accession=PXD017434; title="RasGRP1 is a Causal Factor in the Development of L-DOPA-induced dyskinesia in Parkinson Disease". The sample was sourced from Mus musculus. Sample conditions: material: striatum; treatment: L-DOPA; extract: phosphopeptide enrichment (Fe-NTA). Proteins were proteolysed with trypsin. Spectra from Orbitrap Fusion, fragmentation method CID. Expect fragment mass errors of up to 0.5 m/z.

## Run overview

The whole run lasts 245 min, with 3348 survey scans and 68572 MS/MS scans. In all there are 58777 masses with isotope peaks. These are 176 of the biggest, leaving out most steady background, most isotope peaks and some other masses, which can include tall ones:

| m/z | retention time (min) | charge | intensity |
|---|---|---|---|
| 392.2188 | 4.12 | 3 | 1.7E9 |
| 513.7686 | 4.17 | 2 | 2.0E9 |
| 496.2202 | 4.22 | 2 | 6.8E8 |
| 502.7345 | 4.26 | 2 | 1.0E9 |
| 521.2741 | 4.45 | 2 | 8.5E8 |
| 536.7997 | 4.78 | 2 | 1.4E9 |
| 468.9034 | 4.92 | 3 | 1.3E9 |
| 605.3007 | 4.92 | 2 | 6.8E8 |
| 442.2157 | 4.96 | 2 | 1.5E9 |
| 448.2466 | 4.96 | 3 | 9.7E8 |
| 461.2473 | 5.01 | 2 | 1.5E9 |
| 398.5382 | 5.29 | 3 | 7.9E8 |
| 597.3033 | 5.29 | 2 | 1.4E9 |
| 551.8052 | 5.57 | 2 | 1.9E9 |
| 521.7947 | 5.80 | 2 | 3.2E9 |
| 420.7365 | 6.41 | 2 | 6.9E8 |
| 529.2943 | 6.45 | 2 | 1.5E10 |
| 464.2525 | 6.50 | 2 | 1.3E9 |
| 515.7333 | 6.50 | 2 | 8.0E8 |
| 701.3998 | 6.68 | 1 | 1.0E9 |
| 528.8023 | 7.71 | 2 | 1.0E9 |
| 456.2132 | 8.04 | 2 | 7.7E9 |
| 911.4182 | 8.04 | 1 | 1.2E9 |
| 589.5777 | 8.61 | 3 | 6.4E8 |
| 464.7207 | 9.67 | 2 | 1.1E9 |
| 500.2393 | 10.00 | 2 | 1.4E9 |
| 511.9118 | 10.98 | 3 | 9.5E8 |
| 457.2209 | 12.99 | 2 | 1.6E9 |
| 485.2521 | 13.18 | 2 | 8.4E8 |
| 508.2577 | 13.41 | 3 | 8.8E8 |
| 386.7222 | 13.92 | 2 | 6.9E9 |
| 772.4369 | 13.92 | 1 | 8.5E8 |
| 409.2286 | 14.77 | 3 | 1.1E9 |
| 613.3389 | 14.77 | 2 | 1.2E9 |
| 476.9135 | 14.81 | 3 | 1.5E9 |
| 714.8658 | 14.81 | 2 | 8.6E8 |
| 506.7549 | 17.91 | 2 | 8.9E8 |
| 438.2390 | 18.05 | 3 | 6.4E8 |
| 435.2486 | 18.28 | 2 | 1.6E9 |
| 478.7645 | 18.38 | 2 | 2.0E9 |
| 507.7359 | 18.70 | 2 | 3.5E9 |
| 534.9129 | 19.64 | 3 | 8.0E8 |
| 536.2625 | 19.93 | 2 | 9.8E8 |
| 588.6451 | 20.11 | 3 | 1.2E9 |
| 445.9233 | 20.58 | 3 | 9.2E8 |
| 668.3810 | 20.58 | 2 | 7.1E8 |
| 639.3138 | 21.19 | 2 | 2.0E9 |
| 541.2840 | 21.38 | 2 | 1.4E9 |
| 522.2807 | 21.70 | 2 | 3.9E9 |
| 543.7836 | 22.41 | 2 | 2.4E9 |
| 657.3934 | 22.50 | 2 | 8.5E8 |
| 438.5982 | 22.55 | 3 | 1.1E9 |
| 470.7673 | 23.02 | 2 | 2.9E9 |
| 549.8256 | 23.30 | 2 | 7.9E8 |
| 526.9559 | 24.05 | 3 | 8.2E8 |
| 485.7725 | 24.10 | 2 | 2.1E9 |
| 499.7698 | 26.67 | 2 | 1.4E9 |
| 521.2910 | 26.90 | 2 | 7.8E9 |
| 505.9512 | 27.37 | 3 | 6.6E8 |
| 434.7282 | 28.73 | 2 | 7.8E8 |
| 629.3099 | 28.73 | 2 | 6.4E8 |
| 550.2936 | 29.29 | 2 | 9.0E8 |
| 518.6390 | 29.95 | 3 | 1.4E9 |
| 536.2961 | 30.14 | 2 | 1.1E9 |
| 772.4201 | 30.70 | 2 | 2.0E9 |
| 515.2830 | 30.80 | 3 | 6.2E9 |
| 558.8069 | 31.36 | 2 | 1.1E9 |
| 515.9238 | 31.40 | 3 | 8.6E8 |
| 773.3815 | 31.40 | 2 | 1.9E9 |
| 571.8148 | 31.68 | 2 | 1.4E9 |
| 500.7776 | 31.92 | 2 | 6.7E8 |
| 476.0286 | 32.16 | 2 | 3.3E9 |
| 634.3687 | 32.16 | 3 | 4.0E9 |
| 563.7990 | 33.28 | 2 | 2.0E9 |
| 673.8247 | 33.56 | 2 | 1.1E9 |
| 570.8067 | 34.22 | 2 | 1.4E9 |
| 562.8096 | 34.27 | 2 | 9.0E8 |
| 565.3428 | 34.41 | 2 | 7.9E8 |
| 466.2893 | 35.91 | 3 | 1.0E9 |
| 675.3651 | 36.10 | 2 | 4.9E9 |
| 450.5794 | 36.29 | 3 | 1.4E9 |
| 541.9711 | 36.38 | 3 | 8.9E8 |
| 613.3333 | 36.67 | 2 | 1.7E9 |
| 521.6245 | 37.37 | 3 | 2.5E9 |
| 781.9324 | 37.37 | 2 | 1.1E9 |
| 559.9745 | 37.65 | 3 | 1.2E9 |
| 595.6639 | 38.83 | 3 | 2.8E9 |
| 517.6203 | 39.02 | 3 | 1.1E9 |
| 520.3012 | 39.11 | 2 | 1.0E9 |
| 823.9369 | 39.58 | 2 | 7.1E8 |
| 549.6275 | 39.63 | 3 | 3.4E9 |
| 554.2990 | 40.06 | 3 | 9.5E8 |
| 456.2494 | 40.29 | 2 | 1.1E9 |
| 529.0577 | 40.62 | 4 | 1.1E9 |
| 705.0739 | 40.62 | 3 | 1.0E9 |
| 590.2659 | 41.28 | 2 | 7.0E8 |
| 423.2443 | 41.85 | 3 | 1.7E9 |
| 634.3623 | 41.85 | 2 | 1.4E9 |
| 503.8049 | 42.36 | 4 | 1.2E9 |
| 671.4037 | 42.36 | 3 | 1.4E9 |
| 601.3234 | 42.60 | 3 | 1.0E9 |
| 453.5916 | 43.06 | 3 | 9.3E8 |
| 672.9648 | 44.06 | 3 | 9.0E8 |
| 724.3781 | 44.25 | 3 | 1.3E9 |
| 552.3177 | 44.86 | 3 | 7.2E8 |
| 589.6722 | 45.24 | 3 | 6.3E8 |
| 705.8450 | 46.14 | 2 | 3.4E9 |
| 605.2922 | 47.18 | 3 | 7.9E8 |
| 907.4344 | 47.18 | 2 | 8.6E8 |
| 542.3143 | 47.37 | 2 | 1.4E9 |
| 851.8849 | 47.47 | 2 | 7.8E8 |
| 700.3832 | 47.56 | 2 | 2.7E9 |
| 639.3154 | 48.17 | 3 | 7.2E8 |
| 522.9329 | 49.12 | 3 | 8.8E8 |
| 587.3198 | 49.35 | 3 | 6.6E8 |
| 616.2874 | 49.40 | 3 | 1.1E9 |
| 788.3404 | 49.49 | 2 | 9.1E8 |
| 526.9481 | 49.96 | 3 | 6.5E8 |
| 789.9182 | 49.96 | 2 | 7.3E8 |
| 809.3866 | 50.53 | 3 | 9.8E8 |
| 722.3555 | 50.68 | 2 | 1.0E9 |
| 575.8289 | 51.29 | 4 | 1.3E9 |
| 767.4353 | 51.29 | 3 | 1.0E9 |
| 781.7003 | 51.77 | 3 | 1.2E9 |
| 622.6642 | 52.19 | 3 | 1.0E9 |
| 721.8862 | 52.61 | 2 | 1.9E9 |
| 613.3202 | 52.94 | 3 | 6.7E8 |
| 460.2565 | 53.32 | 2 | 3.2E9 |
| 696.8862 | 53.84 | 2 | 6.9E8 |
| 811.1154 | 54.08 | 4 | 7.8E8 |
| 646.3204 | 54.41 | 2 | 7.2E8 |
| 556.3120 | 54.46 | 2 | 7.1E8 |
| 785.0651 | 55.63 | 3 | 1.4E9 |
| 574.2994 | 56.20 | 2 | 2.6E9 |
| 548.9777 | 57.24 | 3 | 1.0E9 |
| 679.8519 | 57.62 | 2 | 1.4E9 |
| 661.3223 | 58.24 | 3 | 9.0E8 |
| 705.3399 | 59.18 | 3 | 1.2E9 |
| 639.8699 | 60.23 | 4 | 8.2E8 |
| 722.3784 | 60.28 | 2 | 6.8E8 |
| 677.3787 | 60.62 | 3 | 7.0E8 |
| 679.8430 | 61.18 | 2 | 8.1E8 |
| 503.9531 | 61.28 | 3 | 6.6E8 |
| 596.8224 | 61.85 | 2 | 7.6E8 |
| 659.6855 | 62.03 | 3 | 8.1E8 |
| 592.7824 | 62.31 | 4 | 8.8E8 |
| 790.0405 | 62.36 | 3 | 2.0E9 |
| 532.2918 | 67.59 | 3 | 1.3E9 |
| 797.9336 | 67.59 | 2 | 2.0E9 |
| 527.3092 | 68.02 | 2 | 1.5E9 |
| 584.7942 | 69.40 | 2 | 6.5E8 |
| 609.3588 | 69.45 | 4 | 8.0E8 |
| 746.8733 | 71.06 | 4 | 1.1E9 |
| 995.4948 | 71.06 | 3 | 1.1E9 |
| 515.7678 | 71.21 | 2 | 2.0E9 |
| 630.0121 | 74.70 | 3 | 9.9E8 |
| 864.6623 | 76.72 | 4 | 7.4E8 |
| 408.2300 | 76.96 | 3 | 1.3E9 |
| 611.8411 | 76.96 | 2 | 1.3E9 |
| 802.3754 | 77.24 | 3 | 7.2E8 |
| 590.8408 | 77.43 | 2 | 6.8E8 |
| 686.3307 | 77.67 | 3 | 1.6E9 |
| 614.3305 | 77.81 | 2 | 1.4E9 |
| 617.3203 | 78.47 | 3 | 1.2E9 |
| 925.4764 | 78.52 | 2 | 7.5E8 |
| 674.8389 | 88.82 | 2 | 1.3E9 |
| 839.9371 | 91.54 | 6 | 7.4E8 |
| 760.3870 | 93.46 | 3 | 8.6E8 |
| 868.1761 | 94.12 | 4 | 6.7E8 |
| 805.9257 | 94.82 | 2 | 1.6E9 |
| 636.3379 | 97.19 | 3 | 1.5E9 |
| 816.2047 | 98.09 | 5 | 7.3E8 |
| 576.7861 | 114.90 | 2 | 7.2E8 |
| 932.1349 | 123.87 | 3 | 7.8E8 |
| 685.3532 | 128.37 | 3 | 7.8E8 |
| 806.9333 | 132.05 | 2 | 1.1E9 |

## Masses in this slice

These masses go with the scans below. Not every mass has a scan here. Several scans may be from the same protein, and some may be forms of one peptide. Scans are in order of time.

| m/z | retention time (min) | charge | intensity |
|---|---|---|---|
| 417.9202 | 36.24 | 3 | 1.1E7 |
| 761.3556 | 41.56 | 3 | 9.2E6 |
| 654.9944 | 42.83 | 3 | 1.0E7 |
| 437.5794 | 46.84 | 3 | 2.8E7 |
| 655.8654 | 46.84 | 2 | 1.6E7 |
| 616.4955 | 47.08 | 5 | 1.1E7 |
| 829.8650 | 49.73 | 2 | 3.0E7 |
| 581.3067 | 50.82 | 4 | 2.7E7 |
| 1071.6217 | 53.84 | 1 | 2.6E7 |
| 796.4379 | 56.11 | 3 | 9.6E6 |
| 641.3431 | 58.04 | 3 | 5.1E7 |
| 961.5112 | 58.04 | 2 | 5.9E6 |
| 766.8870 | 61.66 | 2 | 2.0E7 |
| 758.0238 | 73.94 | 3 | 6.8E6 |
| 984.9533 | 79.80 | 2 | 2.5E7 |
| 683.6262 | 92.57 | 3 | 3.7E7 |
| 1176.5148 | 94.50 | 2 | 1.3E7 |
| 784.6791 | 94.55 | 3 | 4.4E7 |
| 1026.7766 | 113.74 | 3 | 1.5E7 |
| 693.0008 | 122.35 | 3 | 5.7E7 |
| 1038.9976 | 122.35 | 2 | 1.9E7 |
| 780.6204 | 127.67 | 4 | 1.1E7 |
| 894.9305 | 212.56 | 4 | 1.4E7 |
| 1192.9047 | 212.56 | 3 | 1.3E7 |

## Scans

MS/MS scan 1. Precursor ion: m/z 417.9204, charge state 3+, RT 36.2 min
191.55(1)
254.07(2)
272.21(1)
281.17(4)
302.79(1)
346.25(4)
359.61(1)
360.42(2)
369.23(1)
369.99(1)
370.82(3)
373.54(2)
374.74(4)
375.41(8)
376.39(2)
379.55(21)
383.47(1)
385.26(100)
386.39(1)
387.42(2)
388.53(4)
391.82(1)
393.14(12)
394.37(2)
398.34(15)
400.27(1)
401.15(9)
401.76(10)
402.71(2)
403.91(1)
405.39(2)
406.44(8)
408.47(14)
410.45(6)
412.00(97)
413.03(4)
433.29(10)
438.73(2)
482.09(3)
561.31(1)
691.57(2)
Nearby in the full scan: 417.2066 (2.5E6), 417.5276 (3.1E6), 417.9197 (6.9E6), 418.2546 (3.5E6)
Top hit: unidentified

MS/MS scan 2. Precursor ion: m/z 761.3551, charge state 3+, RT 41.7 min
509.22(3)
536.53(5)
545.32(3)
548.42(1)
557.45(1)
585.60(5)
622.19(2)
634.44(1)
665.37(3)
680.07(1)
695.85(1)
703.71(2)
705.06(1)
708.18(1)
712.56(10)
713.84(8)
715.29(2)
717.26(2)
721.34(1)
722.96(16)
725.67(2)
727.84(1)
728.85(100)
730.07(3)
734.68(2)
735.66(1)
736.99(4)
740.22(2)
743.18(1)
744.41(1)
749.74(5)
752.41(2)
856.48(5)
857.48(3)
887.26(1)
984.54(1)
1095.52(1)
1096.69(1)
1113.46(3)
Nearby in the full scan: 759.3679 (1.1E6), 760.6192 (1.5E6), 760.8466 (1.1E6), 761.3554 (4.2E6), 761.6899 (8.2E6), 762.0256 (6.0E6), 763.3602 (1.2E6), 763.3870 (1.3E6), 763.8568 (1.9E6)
Top hit: [TMT6plex]-GRNSATS[Phospho]ADEQPHIGNYR (about even, 40%); or [TMT6plex]-GRNS[Phospho]ATSADEQPHIGNYR (less likely, 25%); or [TMT6plex]-GRNSAT[Phospho]SADEQPHIGNYR (less likely, 20%)
Fragment assignments for the first candidate:
509.22,y4+
536.53,b9-H3PO4++
713.84,b11++
728.85,prec-H3PO4+++
856.48,y7+
857.48,y7+ isotope
1113.46,y9+

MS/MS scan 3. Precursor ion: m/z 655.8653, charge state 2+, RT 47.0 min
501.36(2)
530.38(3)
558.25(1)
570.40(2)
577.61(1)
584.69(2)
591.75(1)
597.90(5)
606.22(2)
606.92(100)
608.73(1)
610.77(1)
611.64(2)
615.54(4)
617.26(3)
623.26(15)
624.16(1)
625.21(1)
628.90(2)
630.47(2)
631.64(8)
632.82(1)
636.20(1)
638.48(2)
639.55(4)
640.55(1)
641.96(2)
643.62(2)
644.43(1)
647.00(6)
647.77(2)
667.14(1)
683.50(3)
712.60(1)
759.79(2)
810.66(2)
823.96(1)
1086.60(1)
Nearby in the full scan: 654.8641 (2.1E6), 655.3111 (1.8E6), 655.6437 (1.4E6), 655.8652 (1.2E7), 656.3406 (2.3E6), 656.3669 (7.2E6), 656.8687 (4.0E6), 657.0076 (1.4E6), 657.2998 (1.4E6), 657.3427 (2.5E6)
Top hit: [TMT6plex]-RDS[Phospho]LPGK[TMT6plex] (highly likely, 90%)
Fragment assignments:
530.38,y3+
570.40,b3-H3PO4+
606.92,prec-H3PO4++
643.62,y4+
644.43,y4+ isotope
647.00,prec-H2O++
683.50,b4-H3PO4+
712.60,y5-H3PO4+
810.66,y5+

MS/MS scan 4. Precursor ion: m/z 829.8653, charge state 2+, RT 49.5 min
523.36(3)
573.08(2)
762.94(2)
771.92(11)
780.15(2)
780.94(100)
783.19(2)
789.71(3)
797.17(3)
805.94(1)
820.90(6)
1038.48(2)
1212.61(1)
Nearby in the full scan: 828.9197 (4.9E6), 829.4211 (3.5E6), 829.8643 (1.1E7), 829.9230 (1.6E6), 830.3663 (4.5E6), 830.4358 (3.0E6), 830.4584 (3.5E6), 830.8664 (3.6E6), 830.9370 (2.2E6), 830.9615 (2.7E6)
Top hit: [TMT6plex]-SHS[Phospho]METMVGSQR (about even, 50%); or [TMT6plex]-S[Phospho]HSMETMVGSQR (less likely, 35%)
Fragment assignments for the first candidate:
523.36,b3-H3PO4+
780.94,prec-H3PO4++
783.19,b5-H3PO4+
820.90,prec-H2O++
1212.61,b8+

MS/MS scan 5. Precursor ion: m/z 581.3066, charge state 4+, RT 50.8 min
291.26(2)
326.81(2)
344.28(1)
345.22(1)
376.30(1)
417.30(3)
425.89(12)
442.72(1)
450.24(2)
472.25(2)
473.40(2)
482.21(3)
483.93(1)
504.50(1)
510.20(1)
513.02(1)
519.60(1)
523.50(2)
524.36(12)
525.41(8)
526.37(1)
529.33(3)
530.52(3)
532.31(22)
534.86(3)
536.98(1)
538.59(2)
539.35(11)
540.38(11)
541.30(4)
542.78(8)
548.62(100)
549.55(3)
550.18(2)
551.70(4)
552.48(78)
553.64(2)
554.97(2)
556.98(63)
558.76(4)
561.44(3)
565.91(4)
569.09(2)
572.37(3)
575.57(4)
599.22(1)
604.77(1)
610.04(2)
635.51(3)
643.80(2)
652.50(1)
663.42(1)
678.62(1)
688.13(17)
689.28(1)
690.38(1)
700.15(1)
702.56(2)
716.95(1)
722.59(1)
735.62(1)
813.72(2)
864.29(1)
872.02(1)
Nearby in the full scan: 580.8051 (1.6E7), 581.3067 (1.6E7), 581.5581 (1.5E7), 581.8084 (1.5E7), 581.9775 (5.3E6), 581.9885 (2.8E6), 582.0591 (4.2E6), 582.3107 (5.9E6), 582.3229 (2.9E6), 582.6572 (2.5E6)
Top hit: [TMT6plex]-PIRPGHYPASS[Phospho]PTAVHAVR (more likely than not, 80%); or [TMT6plex]-PIRPGHYPAS[Phospho]SPTAVHAVR (less likely, 15%)
Fragment assignments for the first candidate:
326.81,y6++
425.89,y8++
482.21,y4+
524.36,b12+++
539.35,y11-H3PO4++
548.62,b14-H3PO4+++
552.48,y10++
556.98,prec-H3PO4++++
688.13,b11-H3PO4++

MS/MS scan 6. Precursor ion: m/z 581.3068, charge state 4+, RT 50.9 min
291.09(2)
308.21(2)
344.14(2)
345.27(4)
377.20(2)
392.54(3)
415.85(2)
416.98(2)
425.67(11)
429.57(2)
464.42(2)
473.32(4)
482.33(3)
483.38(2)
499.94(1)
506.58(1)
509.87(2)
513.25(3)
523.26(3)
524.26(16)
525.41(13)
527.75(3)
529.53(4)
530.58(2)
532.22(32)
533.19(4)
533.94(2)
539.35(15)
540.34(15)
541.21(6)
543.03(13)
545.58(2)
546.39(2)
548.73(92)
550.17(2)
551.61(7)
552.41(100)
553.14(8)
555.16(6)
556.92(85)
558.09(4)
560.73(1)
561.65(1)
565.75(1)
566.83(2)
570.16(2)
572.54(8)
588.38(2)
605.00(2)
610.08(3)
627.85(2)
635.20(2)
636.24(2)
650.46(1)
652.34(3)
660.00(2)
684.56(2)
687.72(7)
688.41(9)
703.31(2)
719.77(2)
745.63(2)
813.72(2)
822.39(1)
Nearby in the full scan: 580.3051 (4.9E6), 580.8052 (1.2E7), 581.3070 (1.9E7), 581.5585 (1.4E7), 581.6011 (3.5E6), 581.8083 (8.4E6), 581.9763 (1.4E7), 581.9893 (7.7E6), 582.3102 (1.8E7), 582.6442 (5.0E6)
Top hit: [TMT6plex]-PIRPGHYPASS[Phospho]PTAVHAVR (more likely than not, 80%); or [TMT6plex]-PIRPGHYPAS[Phospho]SPTAVHAVR (less likely, 20%)
Fragment assignments for the first candidate:
345.27,y3+
425.67,y8++
482.33,y4+
524.26,b12+++
539.35,y11-H3PO4++
548.73,b14-H3PO4+++
556.92,prec-H3PO4++++
610.08,b9++
652.34,y6+

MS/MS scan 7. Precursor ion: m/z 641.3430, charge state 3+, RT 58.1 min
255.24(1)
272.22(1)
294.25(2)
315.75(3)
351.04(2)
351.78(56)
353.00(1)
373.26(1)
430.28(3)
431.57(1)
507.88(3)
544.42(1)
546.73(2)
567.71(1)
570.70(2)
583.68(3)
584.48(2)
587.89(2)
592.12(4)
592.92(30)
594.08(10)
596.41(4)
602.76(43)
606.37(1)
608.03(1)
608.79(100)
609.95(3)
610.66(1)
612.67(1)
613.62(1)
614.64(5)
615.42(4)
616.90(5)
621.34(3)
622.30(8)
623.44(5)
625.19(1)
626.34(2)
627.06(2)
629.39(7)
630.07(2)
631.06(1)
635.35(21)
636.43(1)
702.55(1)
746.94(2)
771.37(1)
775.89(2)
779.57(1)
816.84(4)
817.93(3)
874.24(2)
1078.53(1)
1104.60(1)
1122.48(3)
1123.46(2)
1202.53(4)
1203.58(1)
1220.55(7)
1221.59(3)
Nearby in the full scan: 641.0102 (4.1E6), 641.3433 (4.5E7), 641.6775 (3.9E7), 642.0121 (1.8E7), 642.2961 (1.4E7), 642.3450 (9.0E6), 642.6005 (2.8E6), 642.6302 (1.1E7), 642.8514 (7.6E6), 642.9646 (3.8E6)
Top hit: [TMT6plex]-K[TMT6plex]DPSQTS[Phospho]PLGTPR (highly likely, 90%); or [TMT6plex]-K[TMT6plex]DPSQT[Phospho]SPLGTPR (less likely, 5%)
Fragment assignments for the first candidate:
294.25,b1++
351.78,b2++
430.28,y4+
507.88,b5++
592.92,b7-H3PO4++
608.79,prec-H3PO4+++
622.30,y6-H2O+
635.35,prec-H2O+++
1122.48,y11-H3PO4+
1202.53,y11-H2O+
1203.58,y11-H2O+ isotope
1220.55,y11+
1221.59,y11+ isotope

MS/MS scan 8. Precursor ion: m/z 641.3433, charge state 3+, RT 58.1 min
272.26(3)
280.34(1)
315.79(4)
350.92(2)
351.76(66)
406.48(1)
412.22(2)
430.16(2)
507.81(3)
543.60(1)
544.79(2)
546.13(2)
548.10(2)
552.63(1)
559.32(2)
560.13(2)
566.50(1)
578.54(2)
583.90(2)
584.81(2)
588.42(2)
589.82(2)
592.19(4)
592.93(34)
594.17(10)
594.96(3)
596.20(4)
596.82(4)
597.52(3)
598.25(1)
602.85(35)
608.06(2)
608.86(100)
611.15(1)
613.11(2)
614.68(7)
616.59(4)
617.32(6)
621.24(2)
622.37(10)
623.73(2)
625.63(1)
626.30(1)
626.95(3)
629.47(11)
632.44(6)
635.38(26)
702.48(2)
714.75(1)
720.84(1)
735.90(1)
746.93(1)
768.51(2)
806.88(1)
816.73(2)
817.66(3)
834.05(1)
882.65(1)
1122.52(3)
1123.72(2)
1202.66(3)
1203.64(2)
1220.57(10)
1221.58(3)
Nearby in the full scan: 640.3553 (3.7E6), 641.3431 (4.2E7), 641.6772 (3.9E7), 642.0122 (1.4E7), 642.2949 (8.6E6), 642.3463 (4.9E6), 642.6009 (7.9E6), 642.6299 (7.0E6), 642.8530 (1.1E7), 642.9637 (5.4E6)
Same precursor as scan 7 and at about the same time. Shared peaks include scan 7's b2++, b5++, y4+ and y11+.
Top hit: [TMT6plex]-K[TMT6plex]DPSQTS[Phospho]PLGTPR (more likely than not, 80%); or [TMT6plex]-K[TMT6plex]DPSQT[Phospho]SPLGTPR (less likely, 10%)
Fragment assignments for the first candidate:
351.76,b2++
430.16,y4+
507.81,b5++
592.93,b7-H3PO4++
608.86,prec-H3PO4+++
622.37,y6-H2O+
635.38,prec-H2O+++
1122.52,y11-H3PO4+
1123.72,y11-H3PO4+ isotope
1220.57,y11+
1221.58,y11+ isotope

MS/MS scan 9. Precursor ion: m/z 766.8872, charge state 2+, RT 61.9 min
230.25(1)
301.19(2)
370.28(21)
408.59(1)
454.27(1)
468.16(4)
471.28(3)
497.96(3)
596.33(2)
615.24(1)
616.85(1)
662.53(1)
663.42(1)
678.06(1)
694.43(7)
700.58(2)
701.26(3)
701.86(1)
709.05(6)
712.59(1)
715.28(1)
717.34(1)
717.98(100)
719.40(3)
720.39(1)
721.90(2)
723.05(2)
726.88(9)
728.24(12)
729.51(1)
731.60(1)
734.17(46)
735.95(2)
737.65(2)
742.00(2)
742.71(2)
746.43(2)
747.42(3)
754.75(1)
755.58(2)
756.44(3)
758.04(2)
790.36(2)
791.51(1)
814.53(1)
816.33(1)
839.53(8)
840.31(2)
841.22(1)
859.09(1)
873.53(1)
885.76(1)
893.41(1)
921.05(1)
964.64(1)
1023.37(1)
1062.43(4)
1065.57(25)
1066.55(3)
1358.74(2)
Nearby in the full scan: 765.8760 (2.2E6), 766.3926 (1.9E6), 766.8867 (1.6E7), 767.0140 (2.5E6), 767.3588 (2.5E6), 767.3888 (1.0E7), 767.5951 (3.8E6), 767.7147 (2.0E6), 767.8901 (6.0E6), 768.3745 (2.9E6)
Top hit: [TMT6plex]-AS[Phospho]PEPSALPAQR (almost certain, 99%)
Fragment assignments:
370.28,b2-H3PO4+
468.16,b2+
471.28,y4+
596.33,b4-H3PO4+
694.43,b4+
717.98,prec-H3PO4++
839.53,y8+
1062.43,b8+
1065.57,y10+
1066.55,y10+ isotope

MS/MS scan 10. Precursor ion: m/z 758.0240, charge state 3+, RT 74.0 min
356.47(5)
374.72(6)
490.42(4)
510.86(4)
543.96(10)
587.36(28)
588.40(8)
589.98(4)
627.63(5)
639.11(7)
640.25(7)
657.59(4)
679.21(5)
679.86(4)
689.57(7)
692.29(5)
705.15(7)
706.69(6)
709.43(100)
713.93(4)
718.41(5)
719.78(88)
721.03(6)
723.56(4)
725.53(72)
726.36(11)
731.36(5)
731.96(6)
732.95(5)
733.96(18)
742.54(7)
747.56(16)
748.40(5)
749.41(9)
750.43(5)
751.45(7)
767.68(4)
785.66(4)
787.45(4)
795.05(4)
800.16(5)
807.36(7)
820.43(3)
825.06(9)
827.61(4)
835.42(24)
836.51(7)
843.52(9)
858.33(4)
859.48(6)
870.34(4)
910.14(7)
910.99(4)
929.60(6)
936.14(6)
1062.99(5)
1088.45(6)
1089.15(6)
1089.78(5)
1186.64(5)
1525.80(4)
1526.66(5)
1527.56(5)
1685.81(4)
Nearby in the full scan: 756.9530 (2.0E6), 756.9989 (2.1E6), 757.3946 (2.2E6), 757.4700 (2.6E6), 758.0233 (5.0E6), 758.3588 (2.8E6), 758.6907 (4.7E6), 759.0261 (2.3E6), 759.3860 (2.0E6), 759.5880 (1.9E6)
Top hit: [TMT6plex]-SETSSNPSS[Phospho]PEIC[Carbamidomethyl]PNK[TMT6plex] (highly likely, 85%); or [TMT6plex]-SETSSNPS[Phospho]SPEIC[Carbamidomethyl]PNK[TMT6plex] (less likely, 10%)
Fragment assignments for the first candidate:
490.42,y2+
543.96,y7++
587.36,y3+
588.40,y3+ isotope
719.78,y10++
725.53,prec-H3PO4+++
747.56,y4+
748.40,y4+ isotope
835.42,b6+
836.51,b6+ isotope
843.52,b13++ or y5-NH3+
929.60,y15-H3PO4++
1088.45,b9-H3PO4+
1186.64,b9+
1525.80,b12+
1685.81,b13+

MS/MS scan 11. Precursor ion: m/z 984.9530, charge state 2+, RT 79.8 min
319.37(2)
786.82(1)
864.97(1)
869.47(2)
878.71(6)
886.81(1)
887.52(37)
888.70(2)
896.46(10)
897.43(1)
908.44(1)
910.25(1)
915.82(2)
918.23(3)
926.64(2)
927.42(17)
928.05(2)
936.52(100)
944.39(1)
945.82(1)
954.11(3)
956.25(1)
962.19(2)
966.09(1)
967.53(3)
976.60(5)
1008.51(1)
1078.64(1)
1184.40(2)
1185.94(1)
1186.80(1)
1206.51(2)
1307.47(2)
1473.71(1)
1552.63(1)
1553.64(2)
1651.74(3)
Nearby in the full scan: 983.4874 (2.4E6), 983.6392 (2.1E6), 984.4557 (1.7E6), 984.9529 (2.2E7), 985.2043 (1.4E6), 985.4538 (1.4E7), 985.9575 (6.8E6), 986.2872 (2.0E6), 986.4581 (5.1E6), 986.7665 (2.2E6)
Top hit: [TMT6plex]-SRTAS[Phospho]LTSAAS[Phospho]IDGSR (less likely, 20%); or [TMT6plex]-S[Phospho]RTASLTSAAS[Phospho]IDGSR (less likely, 15%); or [TMT6plex]-SRT[Phospho]ASLTSAAS[Phospho]IDGSR (less likely, 5%); or [TMT6plex]-SRTAS[Phospho]LTS[Phospho]AASIDGSR (less likely, 5%)
Fragment assignments for the first candidate:
319.37,y3+
1552.63,b13-H3PO4+
1553.64,b13-H3PO4+ isotope

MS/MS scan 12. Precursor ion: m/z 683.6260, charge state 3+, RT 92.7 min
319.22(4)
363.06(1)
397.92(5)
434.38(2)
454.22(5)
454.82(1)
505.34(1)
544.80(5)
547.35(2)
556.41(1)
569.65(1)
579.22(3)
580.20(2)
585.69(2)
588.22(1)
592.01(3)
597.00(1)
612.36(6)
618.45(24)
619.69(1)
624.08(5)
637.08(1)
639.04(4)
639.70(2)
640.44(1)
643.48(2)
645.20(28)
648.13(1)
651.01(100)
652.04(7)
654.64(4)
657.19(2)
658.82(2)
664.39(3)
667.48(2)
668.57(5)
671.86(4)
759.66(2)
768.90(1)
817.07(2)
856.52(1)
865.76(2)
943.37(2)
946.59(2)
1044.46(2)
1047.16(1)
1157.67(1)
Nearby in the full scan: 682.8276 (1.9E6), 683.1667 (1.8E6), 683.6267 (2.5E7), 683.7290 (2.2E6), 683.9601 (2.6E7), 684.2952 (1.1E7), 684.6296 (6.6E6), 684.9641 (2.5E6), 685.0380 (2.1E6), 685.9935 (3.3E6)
Top hit: [TMT6plex]-S[Phospho]RTAS[Phospho]LTS[Phospho]AASIDGSR (less likely, 30%); or [TMT6plex]-S[Phospho]RTAS[Phospho]LT[Phospho]SAASIDGSR (less likely, 20%); or [TMT6plex]-S[Phospho]RTAS[Phospho]LTSAAS[Phospho]IDGSR (less likely, 15%); or [TMT6plex]-SRT[Phospho]AS[Phospho]LTS[Phospho]AASIDGSR (less likely, 10%)
Fragment assignments for the first candidate:
319.22,y3+
397.92,b5-H3PO4++
454.22,b6-H3PO4++
579.22,y11++
624.08,b9-H3PO4++
651.01,prec-H3PO4+++
817.07,b13-H3PO4++
943.37,y9+
1044.46,y10+

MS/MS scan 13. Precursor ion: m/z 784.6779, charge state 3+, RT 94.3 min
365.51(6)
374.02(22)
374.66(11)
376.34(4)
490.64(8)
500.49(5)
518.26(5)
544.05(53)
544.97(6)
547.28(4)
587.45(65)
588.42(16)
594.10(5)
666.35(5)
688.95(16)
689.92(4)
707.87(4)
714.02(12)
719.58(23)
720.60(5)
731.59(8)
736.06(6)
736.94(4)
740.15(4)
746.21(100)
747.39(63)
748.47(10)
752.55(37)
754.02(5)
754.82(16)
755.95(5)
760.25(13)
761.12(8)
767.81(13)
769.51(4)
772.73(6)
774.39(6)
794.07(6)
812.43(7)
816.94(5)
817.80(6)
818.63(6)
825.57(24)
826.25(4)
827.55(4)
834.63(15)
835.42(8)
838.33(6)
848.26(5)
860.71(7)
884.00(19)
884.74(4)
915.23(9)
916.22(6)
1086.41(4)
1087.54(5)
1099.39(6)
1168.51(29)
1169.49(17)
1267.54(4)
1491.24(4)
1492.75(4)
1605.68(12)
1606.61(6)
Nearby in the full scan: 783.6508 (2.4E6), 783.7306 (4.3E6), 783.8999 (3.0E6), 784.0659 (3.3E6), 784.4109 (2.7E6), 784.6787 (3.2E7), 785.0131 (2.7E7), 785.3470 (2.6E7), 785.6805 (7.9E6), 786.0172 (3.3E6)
Top hit: [TMT6plex]-SETS[Phospho]SNPSS[Phospho]PEIC[Carbamidomethyl]PNK[TMT6plex] (about even, 40%); or [TMT6plex]-SETSS[Phospho]NPSS[Phospho]PEIC[Carbamidomethyl]PNK[TMT6plex] (less likely, 25%); or [TMT6plex]-SETSSNPS[Phospho]S[Phospho]PEIC[Carbamidomethyl]PNK[TMT6plex] (less likely, 15%)
Fragment assignments for the first candidate:
374.66,y4++
376.34,y1+
544.05,y7++
547.28,b3+
587.45,y3+
588.42,y3+ isotope
719.58,y10++
754.82,b12-H3PO4++
767.81,y11-H2O++ or y11-NH3++
834.63,b13-H3PO4++
915.23,b6+
916.22,b6+ isotope
1086.41,y7+
1099.39,b8+
1168.51,b9-H3PO4+
1169.49,b9-H3PO4+ isotope
1492.75,b11+
1605.68,b12+
1606.61,b12+ isotope

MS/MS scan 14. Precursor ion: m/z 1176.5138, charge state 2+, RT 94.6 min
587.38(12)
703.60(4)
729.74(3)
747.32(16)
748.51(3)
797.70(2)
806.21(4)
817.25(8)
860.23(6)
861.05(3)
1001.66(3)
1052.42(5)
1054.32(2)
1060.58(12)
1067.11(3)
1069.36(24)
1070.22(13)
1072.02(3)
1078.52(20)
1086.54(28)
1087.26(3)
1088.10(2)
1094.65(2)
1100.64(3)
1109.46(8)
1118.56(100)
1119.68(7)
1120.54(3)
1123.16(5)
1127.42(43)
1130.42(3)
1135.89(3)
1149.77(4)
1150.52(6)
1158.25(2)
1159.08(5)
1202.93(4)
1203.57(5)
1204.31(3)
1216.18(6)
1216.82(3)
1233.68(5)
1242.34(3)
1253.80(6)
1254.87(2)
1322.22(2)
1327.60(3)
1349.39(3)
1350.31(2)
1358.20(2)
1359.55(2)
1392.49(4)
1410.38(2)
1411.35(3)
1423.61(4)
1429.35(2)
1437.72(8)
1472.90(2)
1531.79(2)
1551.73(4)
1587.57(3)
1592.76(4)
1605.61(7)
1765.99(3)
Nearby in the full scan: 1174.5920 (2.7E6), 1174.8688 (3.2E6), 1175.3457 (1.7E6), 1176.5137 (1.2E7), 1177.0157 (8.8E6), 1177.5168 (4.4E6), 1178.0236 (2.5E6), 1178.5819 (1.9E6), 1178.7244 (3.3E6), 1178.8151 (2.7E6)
Top hit: [TMT6plex]-SETSS[Phospho]NPSS[Phospho]PEIC[Carbamidomethyl]PNK[TMT6plex] (less likely, 35%); or [TMT6plex]-SETS[Phospho]SNPSS[Phospho]PEIC[Carbamidomethyl]PNK[TMT6plex] (less likely, 25%); or [TMT6plex]-S[Phospho]ETSSNPSS[Phospho]PEIC[Carbamidomethyl]PNK[TMT6plex] (less likely, 20%); or [TMT6plex]-SET[Phospho]SSNPSS[Phospho]PEIC[Carbamidomethyl]PNK[TMT6plex] (less likely, 15%)
Fragment assignments for the first candidate:
587.38,y3+
747.32,y4+
748.51,y4+ isotope
817.25,b6-H3PO4+
1001.66,b8-H3PO4+
1069.36,y7-NH3+
1070.22,y7-NH3+ isotope
1086.54,y7+
1127.42,prec-H3PO4++
1437.72,y10+
1551.73,y11+
1587.57,b12-H2O+
1605.61,b12+

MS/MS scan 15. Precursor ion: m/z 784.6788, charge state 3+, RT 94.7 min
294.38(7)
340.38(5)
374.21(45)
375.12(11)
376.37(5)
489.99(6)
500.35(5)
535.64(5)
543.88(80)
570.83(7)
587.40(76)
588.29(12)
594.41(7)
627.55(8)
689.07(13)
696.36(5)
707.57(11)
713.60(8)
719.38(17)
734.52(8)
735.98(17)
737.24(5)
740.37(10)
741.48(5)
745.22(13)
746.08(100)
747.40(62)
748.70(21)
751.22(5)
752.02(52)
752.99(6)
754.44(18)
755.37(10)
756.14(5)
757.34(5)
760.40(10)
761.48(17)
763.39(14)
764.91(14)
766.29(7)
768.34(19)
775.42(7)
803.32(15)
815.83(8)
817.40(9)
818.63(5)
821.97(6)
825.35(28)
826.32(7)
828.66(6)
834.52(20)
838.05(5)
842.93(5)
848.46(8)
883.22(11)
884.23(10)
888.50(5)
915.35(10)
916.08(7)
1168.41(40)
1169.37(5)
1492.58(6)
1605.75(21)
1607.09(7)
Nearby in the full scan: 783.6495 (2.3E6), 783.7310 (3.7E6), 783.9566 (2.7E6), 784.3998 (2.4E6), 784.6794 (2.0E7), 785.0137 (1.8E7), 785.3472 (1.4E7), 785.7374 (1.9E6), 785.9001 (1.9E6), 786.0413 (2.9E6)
Top hit: [TMT6plex]-SETS[Phospho]SNPSS[Phospho]PEIC[Carbamidomethyl]PNK[TMT6plex] (less likely, 30%); or [TMT6plex]-S[Phospho]ETSSNPSS[Phospho]PEIC[Carbamidomethyl]PNK[TMT6plex] (less likely, 15%); or [TMT6plex]-SET[Phospho]SSNPSS[Phospho]PEIC[Carbamidomethyl]PNK[TMT6plex] (less likely, 15%); or [TMT6plex]-SETSS[Phospho]NPSS[Phospho]PEIC[Carbamidomethyl]PNK[TMT6plex] (less likely, 15%)
Fragment assignments for the first candidate:
294.38,y3++
374.21,y4++
543.88,y7++
587.40,y3+
588.29,y3+ isotope
627.55,y8++
696.36,b4-H2O+
719.38,y10++
747.40,y4+
752.02,prec-H3PO4+++
754.44,b12-H3PO4++
803.32,b12++
817.40,b6-H3PO4+
834.52,b13-H3PO4++
883.22,b14-H3PO4++ or b13++
915.35,b6+
1168.41,b9-H3PO4+
1169.37,b9-H3PO4+ isotope
1492.58,b11+
1605.75,b12+

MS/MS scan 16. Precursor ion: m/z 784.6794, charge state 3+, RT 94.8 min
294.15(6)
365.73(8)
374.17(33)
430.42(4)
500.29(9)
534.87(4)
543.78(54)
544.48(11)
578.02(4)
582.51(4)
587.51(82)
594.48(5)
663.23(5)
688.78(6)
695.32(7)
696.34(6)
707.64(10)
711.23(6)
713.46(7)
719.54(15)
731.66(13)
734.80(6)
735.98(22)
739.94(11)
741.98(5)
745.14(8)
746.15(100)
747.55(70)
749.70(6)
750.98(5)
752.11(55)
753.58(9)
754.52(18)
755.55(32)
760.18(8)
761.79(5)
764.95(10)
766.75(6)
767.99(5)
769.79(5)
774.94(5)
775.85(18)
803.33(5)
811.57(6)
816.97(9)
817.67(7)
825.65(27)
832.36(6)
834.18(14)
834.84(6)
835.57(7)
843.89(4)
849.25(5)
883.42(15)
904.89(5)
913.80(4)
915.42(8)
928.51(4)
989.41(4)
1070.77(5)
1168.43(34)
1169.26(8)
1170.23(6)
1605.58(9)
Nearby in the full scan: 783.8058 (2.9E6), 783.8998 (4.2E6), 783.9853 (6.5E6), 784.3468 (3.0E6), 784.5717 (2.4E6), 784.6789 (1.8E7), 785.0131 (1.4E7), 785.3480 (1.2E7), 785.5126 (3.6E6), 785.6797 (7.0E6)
Top hit: [TMT6plex]-SETS[Phospho]SNPSS[Phospho]PEIC[Carbamidomethyl]PNK[TMT6plex] (less likely, 30%); or [TMT6plex]-SET[Phospho]SSNPSS[Phospho]PEIC[Carbamidomethyl]PNK[TMT6plex] (less likely, 15%); or [TMT6plex]-SETSS[Phospho]NPSS[Phospho]PEIC[Carbamidomethyl]PNK[TMT6plex] (less likely, 15%); or [TMT6plex]-S[Phospho]ETSSNPSS[Phospho]PEIC[Carbamidomethyl]PNK[TMT6plex] (less likely, 10%)
Fragment assignments for the first candidate:
374.17,y4++
543.78,y7++
587.51,y3+
719.54,y10++
747.55,y4+
752.11,prec-H3PO4+++
754.52,b12-H3PO4++
803.33,b12++
834.18,b13-H3PO4++
904.89,y14-H3PO4++
915.42,b6+
1168.43,b9-H3PO4+
1169.26,b9-H3PO4+ isotope
1605.58,b12+

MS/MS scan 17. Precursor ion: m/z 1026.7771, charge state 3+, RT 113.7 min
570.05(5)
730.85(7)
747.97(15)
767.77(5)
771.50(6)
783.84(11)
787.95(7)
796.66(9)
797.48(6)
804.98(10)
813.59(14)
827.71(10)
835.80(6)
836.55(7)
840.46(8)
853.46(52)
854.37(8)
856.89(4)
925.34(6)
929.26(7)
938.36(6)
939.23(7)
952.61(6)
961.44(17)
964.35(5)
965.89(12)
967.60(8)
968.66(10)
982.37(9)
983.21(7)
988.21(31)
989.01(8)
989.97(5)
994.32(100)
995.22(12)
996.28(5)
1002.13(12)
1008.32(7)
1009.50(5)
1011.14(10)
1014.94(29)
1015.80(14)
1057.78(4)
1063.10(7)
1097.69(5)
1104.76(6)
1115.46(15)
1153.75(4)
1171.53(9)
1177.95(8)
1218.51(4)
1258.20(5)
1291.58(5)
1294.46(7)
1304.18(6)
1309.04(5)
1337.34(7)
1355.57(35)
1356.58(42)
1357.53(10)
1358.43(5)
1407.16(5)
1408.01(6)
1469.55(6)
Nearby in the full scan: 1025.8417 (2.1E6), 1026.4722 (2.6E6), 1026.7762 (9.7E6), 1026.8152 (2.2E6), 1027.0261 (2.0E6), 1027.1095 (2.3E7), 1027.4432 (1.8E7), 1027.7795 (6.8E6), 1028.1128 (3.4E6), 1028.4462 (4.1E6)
Top hit: [TMT6plex]-SRTLSQSSES[Phospho]GT[Phospho]LPSGPPGHTMEVSC[Carbamidomethyl] (less likely, 15%); or [TMT6plex]-SRTLSQSS[Phospho]ESGT[Phospho]LPSGPPGHTMEVSC[Carbamidomethyl] (less likely, 10%); or [TMT6plex]-SRT[Phospho]LSQSSESGT[Phospho]LPSGPPGHTMEVSC[Carbamidomethyl] (less likely, 10%); or [TMT6plex]-S[Phospho]RTLSQSSESGT[Phospho]LPSGPPGHTMEVSC[Carbamidomethyl] (less likely, 10%)
Fragment assignments for the first candidate:
804.98,y16-H3PO4++
813.59,b13-H3PO4++
853.46,b13-H2O++ or y16++
967.60,b25+++
994.32,prec-H3PO4+++
1002.13,y18++
1171.53,y11+
1355.57,y13+
1407.16,b24++

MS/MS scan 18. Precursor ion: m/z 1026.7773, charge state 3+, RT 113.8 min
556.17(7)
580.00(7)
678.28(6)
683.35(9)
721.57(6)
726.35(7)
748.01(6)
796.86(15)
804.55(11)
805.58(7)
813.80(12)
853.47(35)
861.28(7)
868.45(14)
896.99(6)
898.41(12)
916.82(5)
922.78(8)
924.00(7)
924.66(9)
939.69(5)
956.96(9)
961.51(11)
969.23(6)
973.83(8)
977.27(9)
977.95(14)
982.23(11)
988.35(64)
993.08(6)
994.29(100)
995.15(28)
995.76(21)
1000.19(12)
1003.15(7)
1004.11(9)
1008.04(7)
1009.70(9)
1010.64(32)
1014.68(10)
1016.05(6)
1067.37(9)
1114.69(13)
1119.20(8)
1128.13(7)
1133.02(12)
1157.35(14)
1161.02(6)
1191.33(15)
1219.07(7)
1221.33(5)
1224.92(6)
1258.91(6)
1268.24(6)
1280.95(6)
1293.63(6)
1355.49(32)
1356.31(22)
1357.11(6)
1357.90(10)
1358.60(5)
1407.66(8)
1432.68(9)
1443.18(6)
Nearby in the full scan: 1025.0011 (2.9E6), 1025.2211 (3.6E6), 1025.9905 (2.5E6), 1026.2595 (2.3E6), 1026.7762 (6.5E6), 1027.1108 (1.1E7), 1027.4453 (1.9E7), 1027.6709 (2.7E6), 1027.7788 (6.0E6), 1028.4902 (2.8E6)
Top hit: [TMT6plex]-SRTLSQS[Phospho]S[Phospho]ESGTLPSGPPGHTMEVSC[Carbamidomethyl] (less likely, 10%); or [TMT6plex]-SRTLS[Phospho]QSS[Phospho]ESGTLPSGPPGHTMEVSC[Carbamidomethyl] (less likely, 5%); or [TMT6plex]-SRTLSQSSES[Phospho]GT[Phospho]LPSGPPGHTMEVSC[Carbamidomethyl] (less likely, 5%); or [TMT6plex]-SRTLSQS[Phospho]SESGT[Phospho]LPSGPPGHTMEVSC[Carbamidomethyl] (less likely, 5%)
Fragment assignments for the first candidate:
683.35,b9++
726.35,y6+
813.80,y16++ or b13-H3PO4++
853.47,b13-H2O++
994.29,prec-H3PO4+++
1114.69,y10+
1128.13,b20-H3PO4++
1355.49,y13+
1356.31,y13+ isotope
1357.90,b23++

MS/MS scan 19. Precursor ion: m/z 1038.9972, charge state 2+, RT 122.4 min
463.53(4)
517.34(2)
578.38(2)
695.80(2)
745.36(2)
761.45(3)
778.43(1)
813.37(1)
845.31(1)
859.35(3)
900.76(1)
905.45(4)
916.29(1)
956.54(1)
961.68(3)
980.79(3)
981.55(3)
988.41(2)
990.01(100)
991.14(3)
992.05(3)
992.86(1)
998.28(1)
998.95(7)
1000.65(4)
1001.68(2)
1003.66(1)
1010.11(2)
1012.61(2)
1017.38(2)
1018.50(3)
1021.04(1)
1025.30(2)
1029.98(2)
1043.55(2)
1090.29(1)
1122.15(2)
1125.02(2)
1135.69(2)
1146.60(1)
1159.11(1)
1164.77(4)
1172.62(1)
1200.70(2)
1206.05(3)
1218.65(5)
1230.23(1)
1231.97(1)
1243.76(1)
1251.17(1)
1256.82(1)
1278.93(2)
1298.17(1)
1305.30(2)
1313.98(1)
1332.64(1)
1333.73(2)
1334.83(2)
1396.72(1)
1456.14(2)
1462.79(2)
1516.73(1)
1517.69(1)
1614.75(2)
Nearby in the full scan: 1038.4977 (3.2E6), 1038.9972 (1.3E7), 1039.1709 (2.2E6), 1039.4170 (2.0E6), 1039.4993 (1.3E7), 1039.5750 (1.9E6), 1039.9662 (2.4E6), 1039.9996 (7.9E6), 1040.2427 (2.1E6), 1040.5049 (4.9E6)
Top hit: [TMT6plex]-AFS[Phospho]EDEALAQQDSK[TMT6plex] (almost certain, 99%)
Fragment assignments:
517.34,b3-H3PO4+
761.45,b5-H3PO4+
859.35,b5+
905.45,y6+
990.01,prec-H3PO4++
1000.65,y7-H2O+
1001.68,y7-H2O+ isotope
1018.50,y7+
1218.65,y9+
1516.73,b12-H3PO4+
1517.69,b12-H3PO4+ isotope

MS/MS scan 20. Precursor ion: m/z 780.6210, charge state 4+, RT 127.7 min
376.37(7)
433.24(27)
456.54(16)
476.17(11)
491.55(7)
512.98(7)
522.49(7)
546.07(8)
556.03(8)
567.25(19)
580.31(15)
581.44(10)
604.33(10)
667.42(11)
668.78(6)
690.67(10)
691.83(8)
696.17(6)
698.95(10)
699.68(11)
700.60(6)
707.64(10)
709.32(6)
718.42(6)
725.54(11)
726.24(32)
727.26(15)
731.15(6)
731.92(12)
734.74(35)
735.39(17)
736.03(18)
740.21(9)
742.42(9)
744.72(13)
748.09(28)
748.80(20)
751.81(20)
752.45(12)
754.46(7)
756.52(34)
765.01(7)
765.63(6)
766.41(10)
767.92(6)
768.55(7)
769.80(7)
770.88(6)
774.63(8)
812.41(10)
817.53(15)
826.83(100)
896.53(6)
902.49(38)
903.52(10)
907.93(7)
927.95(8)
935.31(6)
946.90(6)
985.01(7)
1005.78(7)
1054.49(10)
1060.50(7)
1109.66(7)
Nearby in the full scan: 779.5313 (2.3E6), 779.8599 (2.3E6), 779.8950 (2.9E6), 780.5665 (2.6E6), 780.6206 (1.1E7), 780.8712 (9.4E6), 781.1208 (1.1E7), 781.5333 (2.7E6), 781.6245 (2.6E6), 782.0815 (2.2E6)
Top hit: [TMT6plex]-PGTSTAGTPDGPEAPPGPDAS[Phospho]PDASFGK[TMT6plex] (highly likely, 85%)
Fragment assignments:
376.37,y1+
433.24,y2+
580.31,y3+
667.42,y4+
726.24,b14-H2O++ or b6-H2O+
734.74,b14++
756.52,prec-H3PO4++++
774.63,b15-H2O++
826.83,y14++
902.49,b8+
903.52,b8+ isotope
1060.50,y20-H3PO4++
1109.66,y20++

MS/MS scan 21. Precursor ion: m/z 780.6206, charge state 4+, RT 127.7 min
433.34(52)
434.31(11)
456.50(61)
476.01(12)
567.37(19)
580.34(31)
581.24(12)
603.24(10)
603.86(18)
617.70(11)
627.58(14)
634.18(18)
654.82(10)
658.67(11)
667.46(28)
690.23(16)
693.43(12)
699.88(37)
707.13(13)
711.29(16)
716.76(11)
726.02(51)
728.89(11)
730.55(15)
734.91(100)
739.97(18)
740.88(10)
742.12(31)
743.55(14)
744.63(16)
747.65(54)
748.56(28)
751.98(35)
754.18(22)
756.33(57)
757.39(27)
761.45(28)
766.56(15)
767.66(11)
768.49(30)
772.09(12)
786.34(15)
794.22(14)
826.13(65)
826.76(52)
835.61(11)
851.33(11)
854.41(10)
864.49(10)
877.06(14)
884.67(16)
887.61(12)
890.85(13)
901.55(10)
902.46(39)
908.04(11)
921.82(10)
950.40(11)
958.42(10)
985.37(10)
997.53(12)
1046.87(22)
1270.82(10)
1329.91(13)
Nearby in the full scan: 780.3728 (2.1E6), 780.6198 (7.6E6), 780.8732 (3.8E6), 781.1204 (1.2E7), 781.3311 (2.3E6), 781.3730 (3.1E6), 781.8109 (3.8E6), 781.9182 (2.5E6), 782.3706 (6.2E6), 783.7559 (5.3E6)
The same precursor as scan 20 and at about the same time. Recurring here: scan 20's b8+, b14++, y2+, y3+ and y4+.
Top hit: [TMT6plex]-PGTSTAGTPDGPEAPPGPDAS[Phospho]PDASFGK[TMT6plex] (more likely than not, 75%); or [TMT6plex]-PGTSTAGT[Phospho]PDGPEAPPGPDASPDASFGK[TMT6plex] (less likely, 10%)
Fragment assignments for the first candidate:
433.34,y2+
434.31,y2+ isotope
476.01,y7++
580.34,y3+
581.24,y3+ isotope
667.46,y4+
726.02,b14-H2O++
734.91,b14++
756.33,prec-H3PO4++++
826.13,y14++
902.46,b8+
950.40,y7+
1270.82,b25++

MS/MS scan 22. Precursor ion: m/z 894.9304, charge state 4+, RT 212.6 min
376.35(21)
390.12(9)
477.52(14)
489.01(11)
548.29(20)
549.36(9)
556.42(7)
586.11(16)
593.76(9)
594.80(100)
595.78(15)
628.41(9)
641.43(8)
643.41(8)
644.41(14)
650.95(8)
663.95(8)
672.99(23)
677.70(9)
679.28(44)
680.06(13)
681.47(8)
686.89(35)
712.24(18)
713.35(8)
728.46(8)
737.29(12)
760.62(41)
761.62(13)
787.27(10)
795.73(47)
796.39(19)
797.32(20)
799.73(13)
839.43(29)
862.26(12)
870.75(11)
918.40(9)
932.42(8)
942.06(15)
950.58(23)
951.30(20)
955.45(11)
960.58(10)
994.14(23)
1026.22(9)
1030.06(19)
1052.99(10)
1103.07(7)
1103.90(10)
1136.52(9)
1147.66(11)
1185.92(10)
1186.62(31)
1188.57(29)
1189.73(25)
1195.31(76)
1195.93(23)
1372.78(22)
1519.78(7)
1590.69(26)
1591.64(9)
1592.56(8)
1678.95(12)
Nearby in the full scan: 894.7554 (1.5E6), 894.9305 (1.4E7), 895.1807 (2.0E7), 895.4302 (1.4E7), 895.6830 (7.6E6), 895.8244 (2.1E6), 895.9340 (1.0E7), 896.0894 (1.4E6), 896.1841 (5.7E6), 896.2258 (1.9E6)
Top hit: [TMT6plex]-WNS[Phospho]NDFIDAFASPTEVEGVPDPTVMATK[TMT6plex] (almost certain, 99%)
Fragment assignments:
376.35,y1+
477.52,y2+
489.01,y7++
548.29,y3+
549.36,y3+ isotope
594.80,y9++
644.41,y10++
663.95,y11-H2O++
672.99,y11++
679.28,y4+
686.89,b9++
728.46,y12-H2O++
795.73,b11++
870.75,prec-H3PO4++++
950.58,y16++
994.14,y17++ or b15-H2O++
1103.07,y19++
1136.52,b18-H2O++
1186.62,b7+
1188.57,y9+
1189.73,y9+ isotope
1195.31,b19++
1195.93,y21++
1372.78,b9+
1519.78,b10+
1590.69,b11+
1591.64,b11+ isotope

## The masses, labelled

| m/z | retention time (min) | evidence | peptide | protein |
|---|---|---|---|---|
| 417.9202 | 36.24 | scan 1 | unknown | - |
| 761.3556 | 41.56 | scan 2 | [TMT6plex]-GRNSATS[Phospho]ADEQPHIGNYR (site uncertain) | Mark2 |
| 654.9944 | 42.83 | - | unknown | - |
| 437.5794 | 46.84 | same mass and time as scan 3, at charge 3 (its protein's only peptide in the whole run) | [TMT6plex]-RDS[Phospho]LPGK[TMT6plex] | Kifap3 (rests on one peptide) |
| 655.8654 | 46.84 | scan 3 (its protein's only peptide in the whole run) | [TMT6plex]-RDS[Phospho]LPGK[TMT6plex] | Kifap3 (rests on one peptide) |
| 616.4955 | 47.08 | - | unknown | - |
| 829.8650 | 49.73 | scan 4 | [TMT6plex]-SHS[Phospho]METMVGSQR (site uncertain) | Rap1gap2 |
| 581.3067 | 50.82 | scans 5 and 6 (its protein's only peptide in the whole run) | [TMT6plex]-PIRPGHYPASS[Phospho]PTAVHAVR (site uncertain) | Kif5c (rests on one peptide) |
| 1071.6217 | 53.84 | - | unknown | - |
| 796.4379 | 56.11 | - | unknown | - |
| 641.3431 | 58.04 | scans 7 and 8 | [TMT6plex]-K[TMT6plex]DPSQTS[Phospho]PLGTPR (site uncertain) | Plekha6 |
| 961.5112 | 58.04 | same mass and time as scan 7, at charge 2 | [TMT6plex]-K[TMT6plex]DPSQTS[Phospho]PLGTPR (site uncertain) | Plekha6 |
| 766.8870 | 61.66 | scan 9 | [TMT6plex]-AS[Phospho]PEPSALPAQR | Pitpnm1 |
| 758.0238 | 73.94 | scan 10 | [TMT6plex]-SETSSNPSS[Phospho]PEIC[Carbamidomethyl]PNK[TMT6plex] (site uncertain) | Rap1gap2 |
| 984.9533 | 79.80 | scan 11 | [TMT6plex]-SRTAS[Phospho]LTSAAS[Phospho]IDGSR (only a guess) | Ndrg2, if the peptide is right |
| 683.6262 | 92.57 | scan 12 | [TMT6plex]-S[Phospho]RTAS[Phospho]LTS[Phospho]AASIDGSR (only a guess) | Ndrg2, if the peptide is right |
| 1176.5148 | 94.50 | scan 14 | [TMT6plex]-SETSS[Phospho]NPSS[Phospho]PEIC[Carbamidomethyl]PNK[TMT6plex] (site uncertain) | Rap1gap2 |
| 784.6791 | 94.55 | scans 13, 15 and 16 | [TMT6plex]-SETS[Phospho]SNPSS[Phospho]PEIC[Carbamidomethyl]PNK[TMT6plex] (only a guess) | Rap1gap2, if the peptide is right |
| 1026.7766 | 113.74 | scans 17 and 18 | [TMT6plex]-SRTLSQSSES[Phospho]GT[Phospho]LPSGPPGHTMEVSC[Carbamidomethyl] (only a guess) | Ndrg2, if the peptide is right |
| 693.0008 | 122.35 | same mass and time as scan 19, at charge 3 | [TMT6plex]-AFS[Phospho]EDEALAQQDSK[TMT6plex] | Arhgap39 |
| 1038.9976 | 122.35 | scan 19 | [TMT6plex]-AFS[Phospho]EDEALAQQDSK[TMT6plex] | Arhgap39 |
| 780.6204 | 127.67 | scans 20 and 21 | [TMT6plex]-PGTSTAGTPDGPEAPPGPDAS[Phospho]PDASFGK[TMT6plex] | Pitpnm1 |
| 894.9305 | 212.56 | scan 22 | [TMT6plex]-WNS[Phospho]NDFIDAFASPTEVEGVPDPTVMATK[TMT6plex] | Pitpnm1 |
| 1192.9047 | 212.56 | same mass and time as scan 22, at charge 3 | [TMT6plex]-WNS[Phospho]NDFIDAFASPTEVEGVPDPTVMATK[TMT6plex] | Pitpnm1 |

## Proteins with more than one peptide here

- Scans 4, 10 and 14: 2 peptides of Rap1 GTPase-activating protein 2 (Rap1gap2, Q5SVL6). These scans cover residues 486-497 and 586-601 of its 712 residues. Scans 13, 15 and 16 may belong here too.
- Scans 9, 20, 21 and 22: 3 peptides of Membrane-associated phosphatidylinositol transfer protein 1 (Pitpnm1, O35954). These scans cover residues 280-307, 371-398 and 620-631 of its 1243 residues.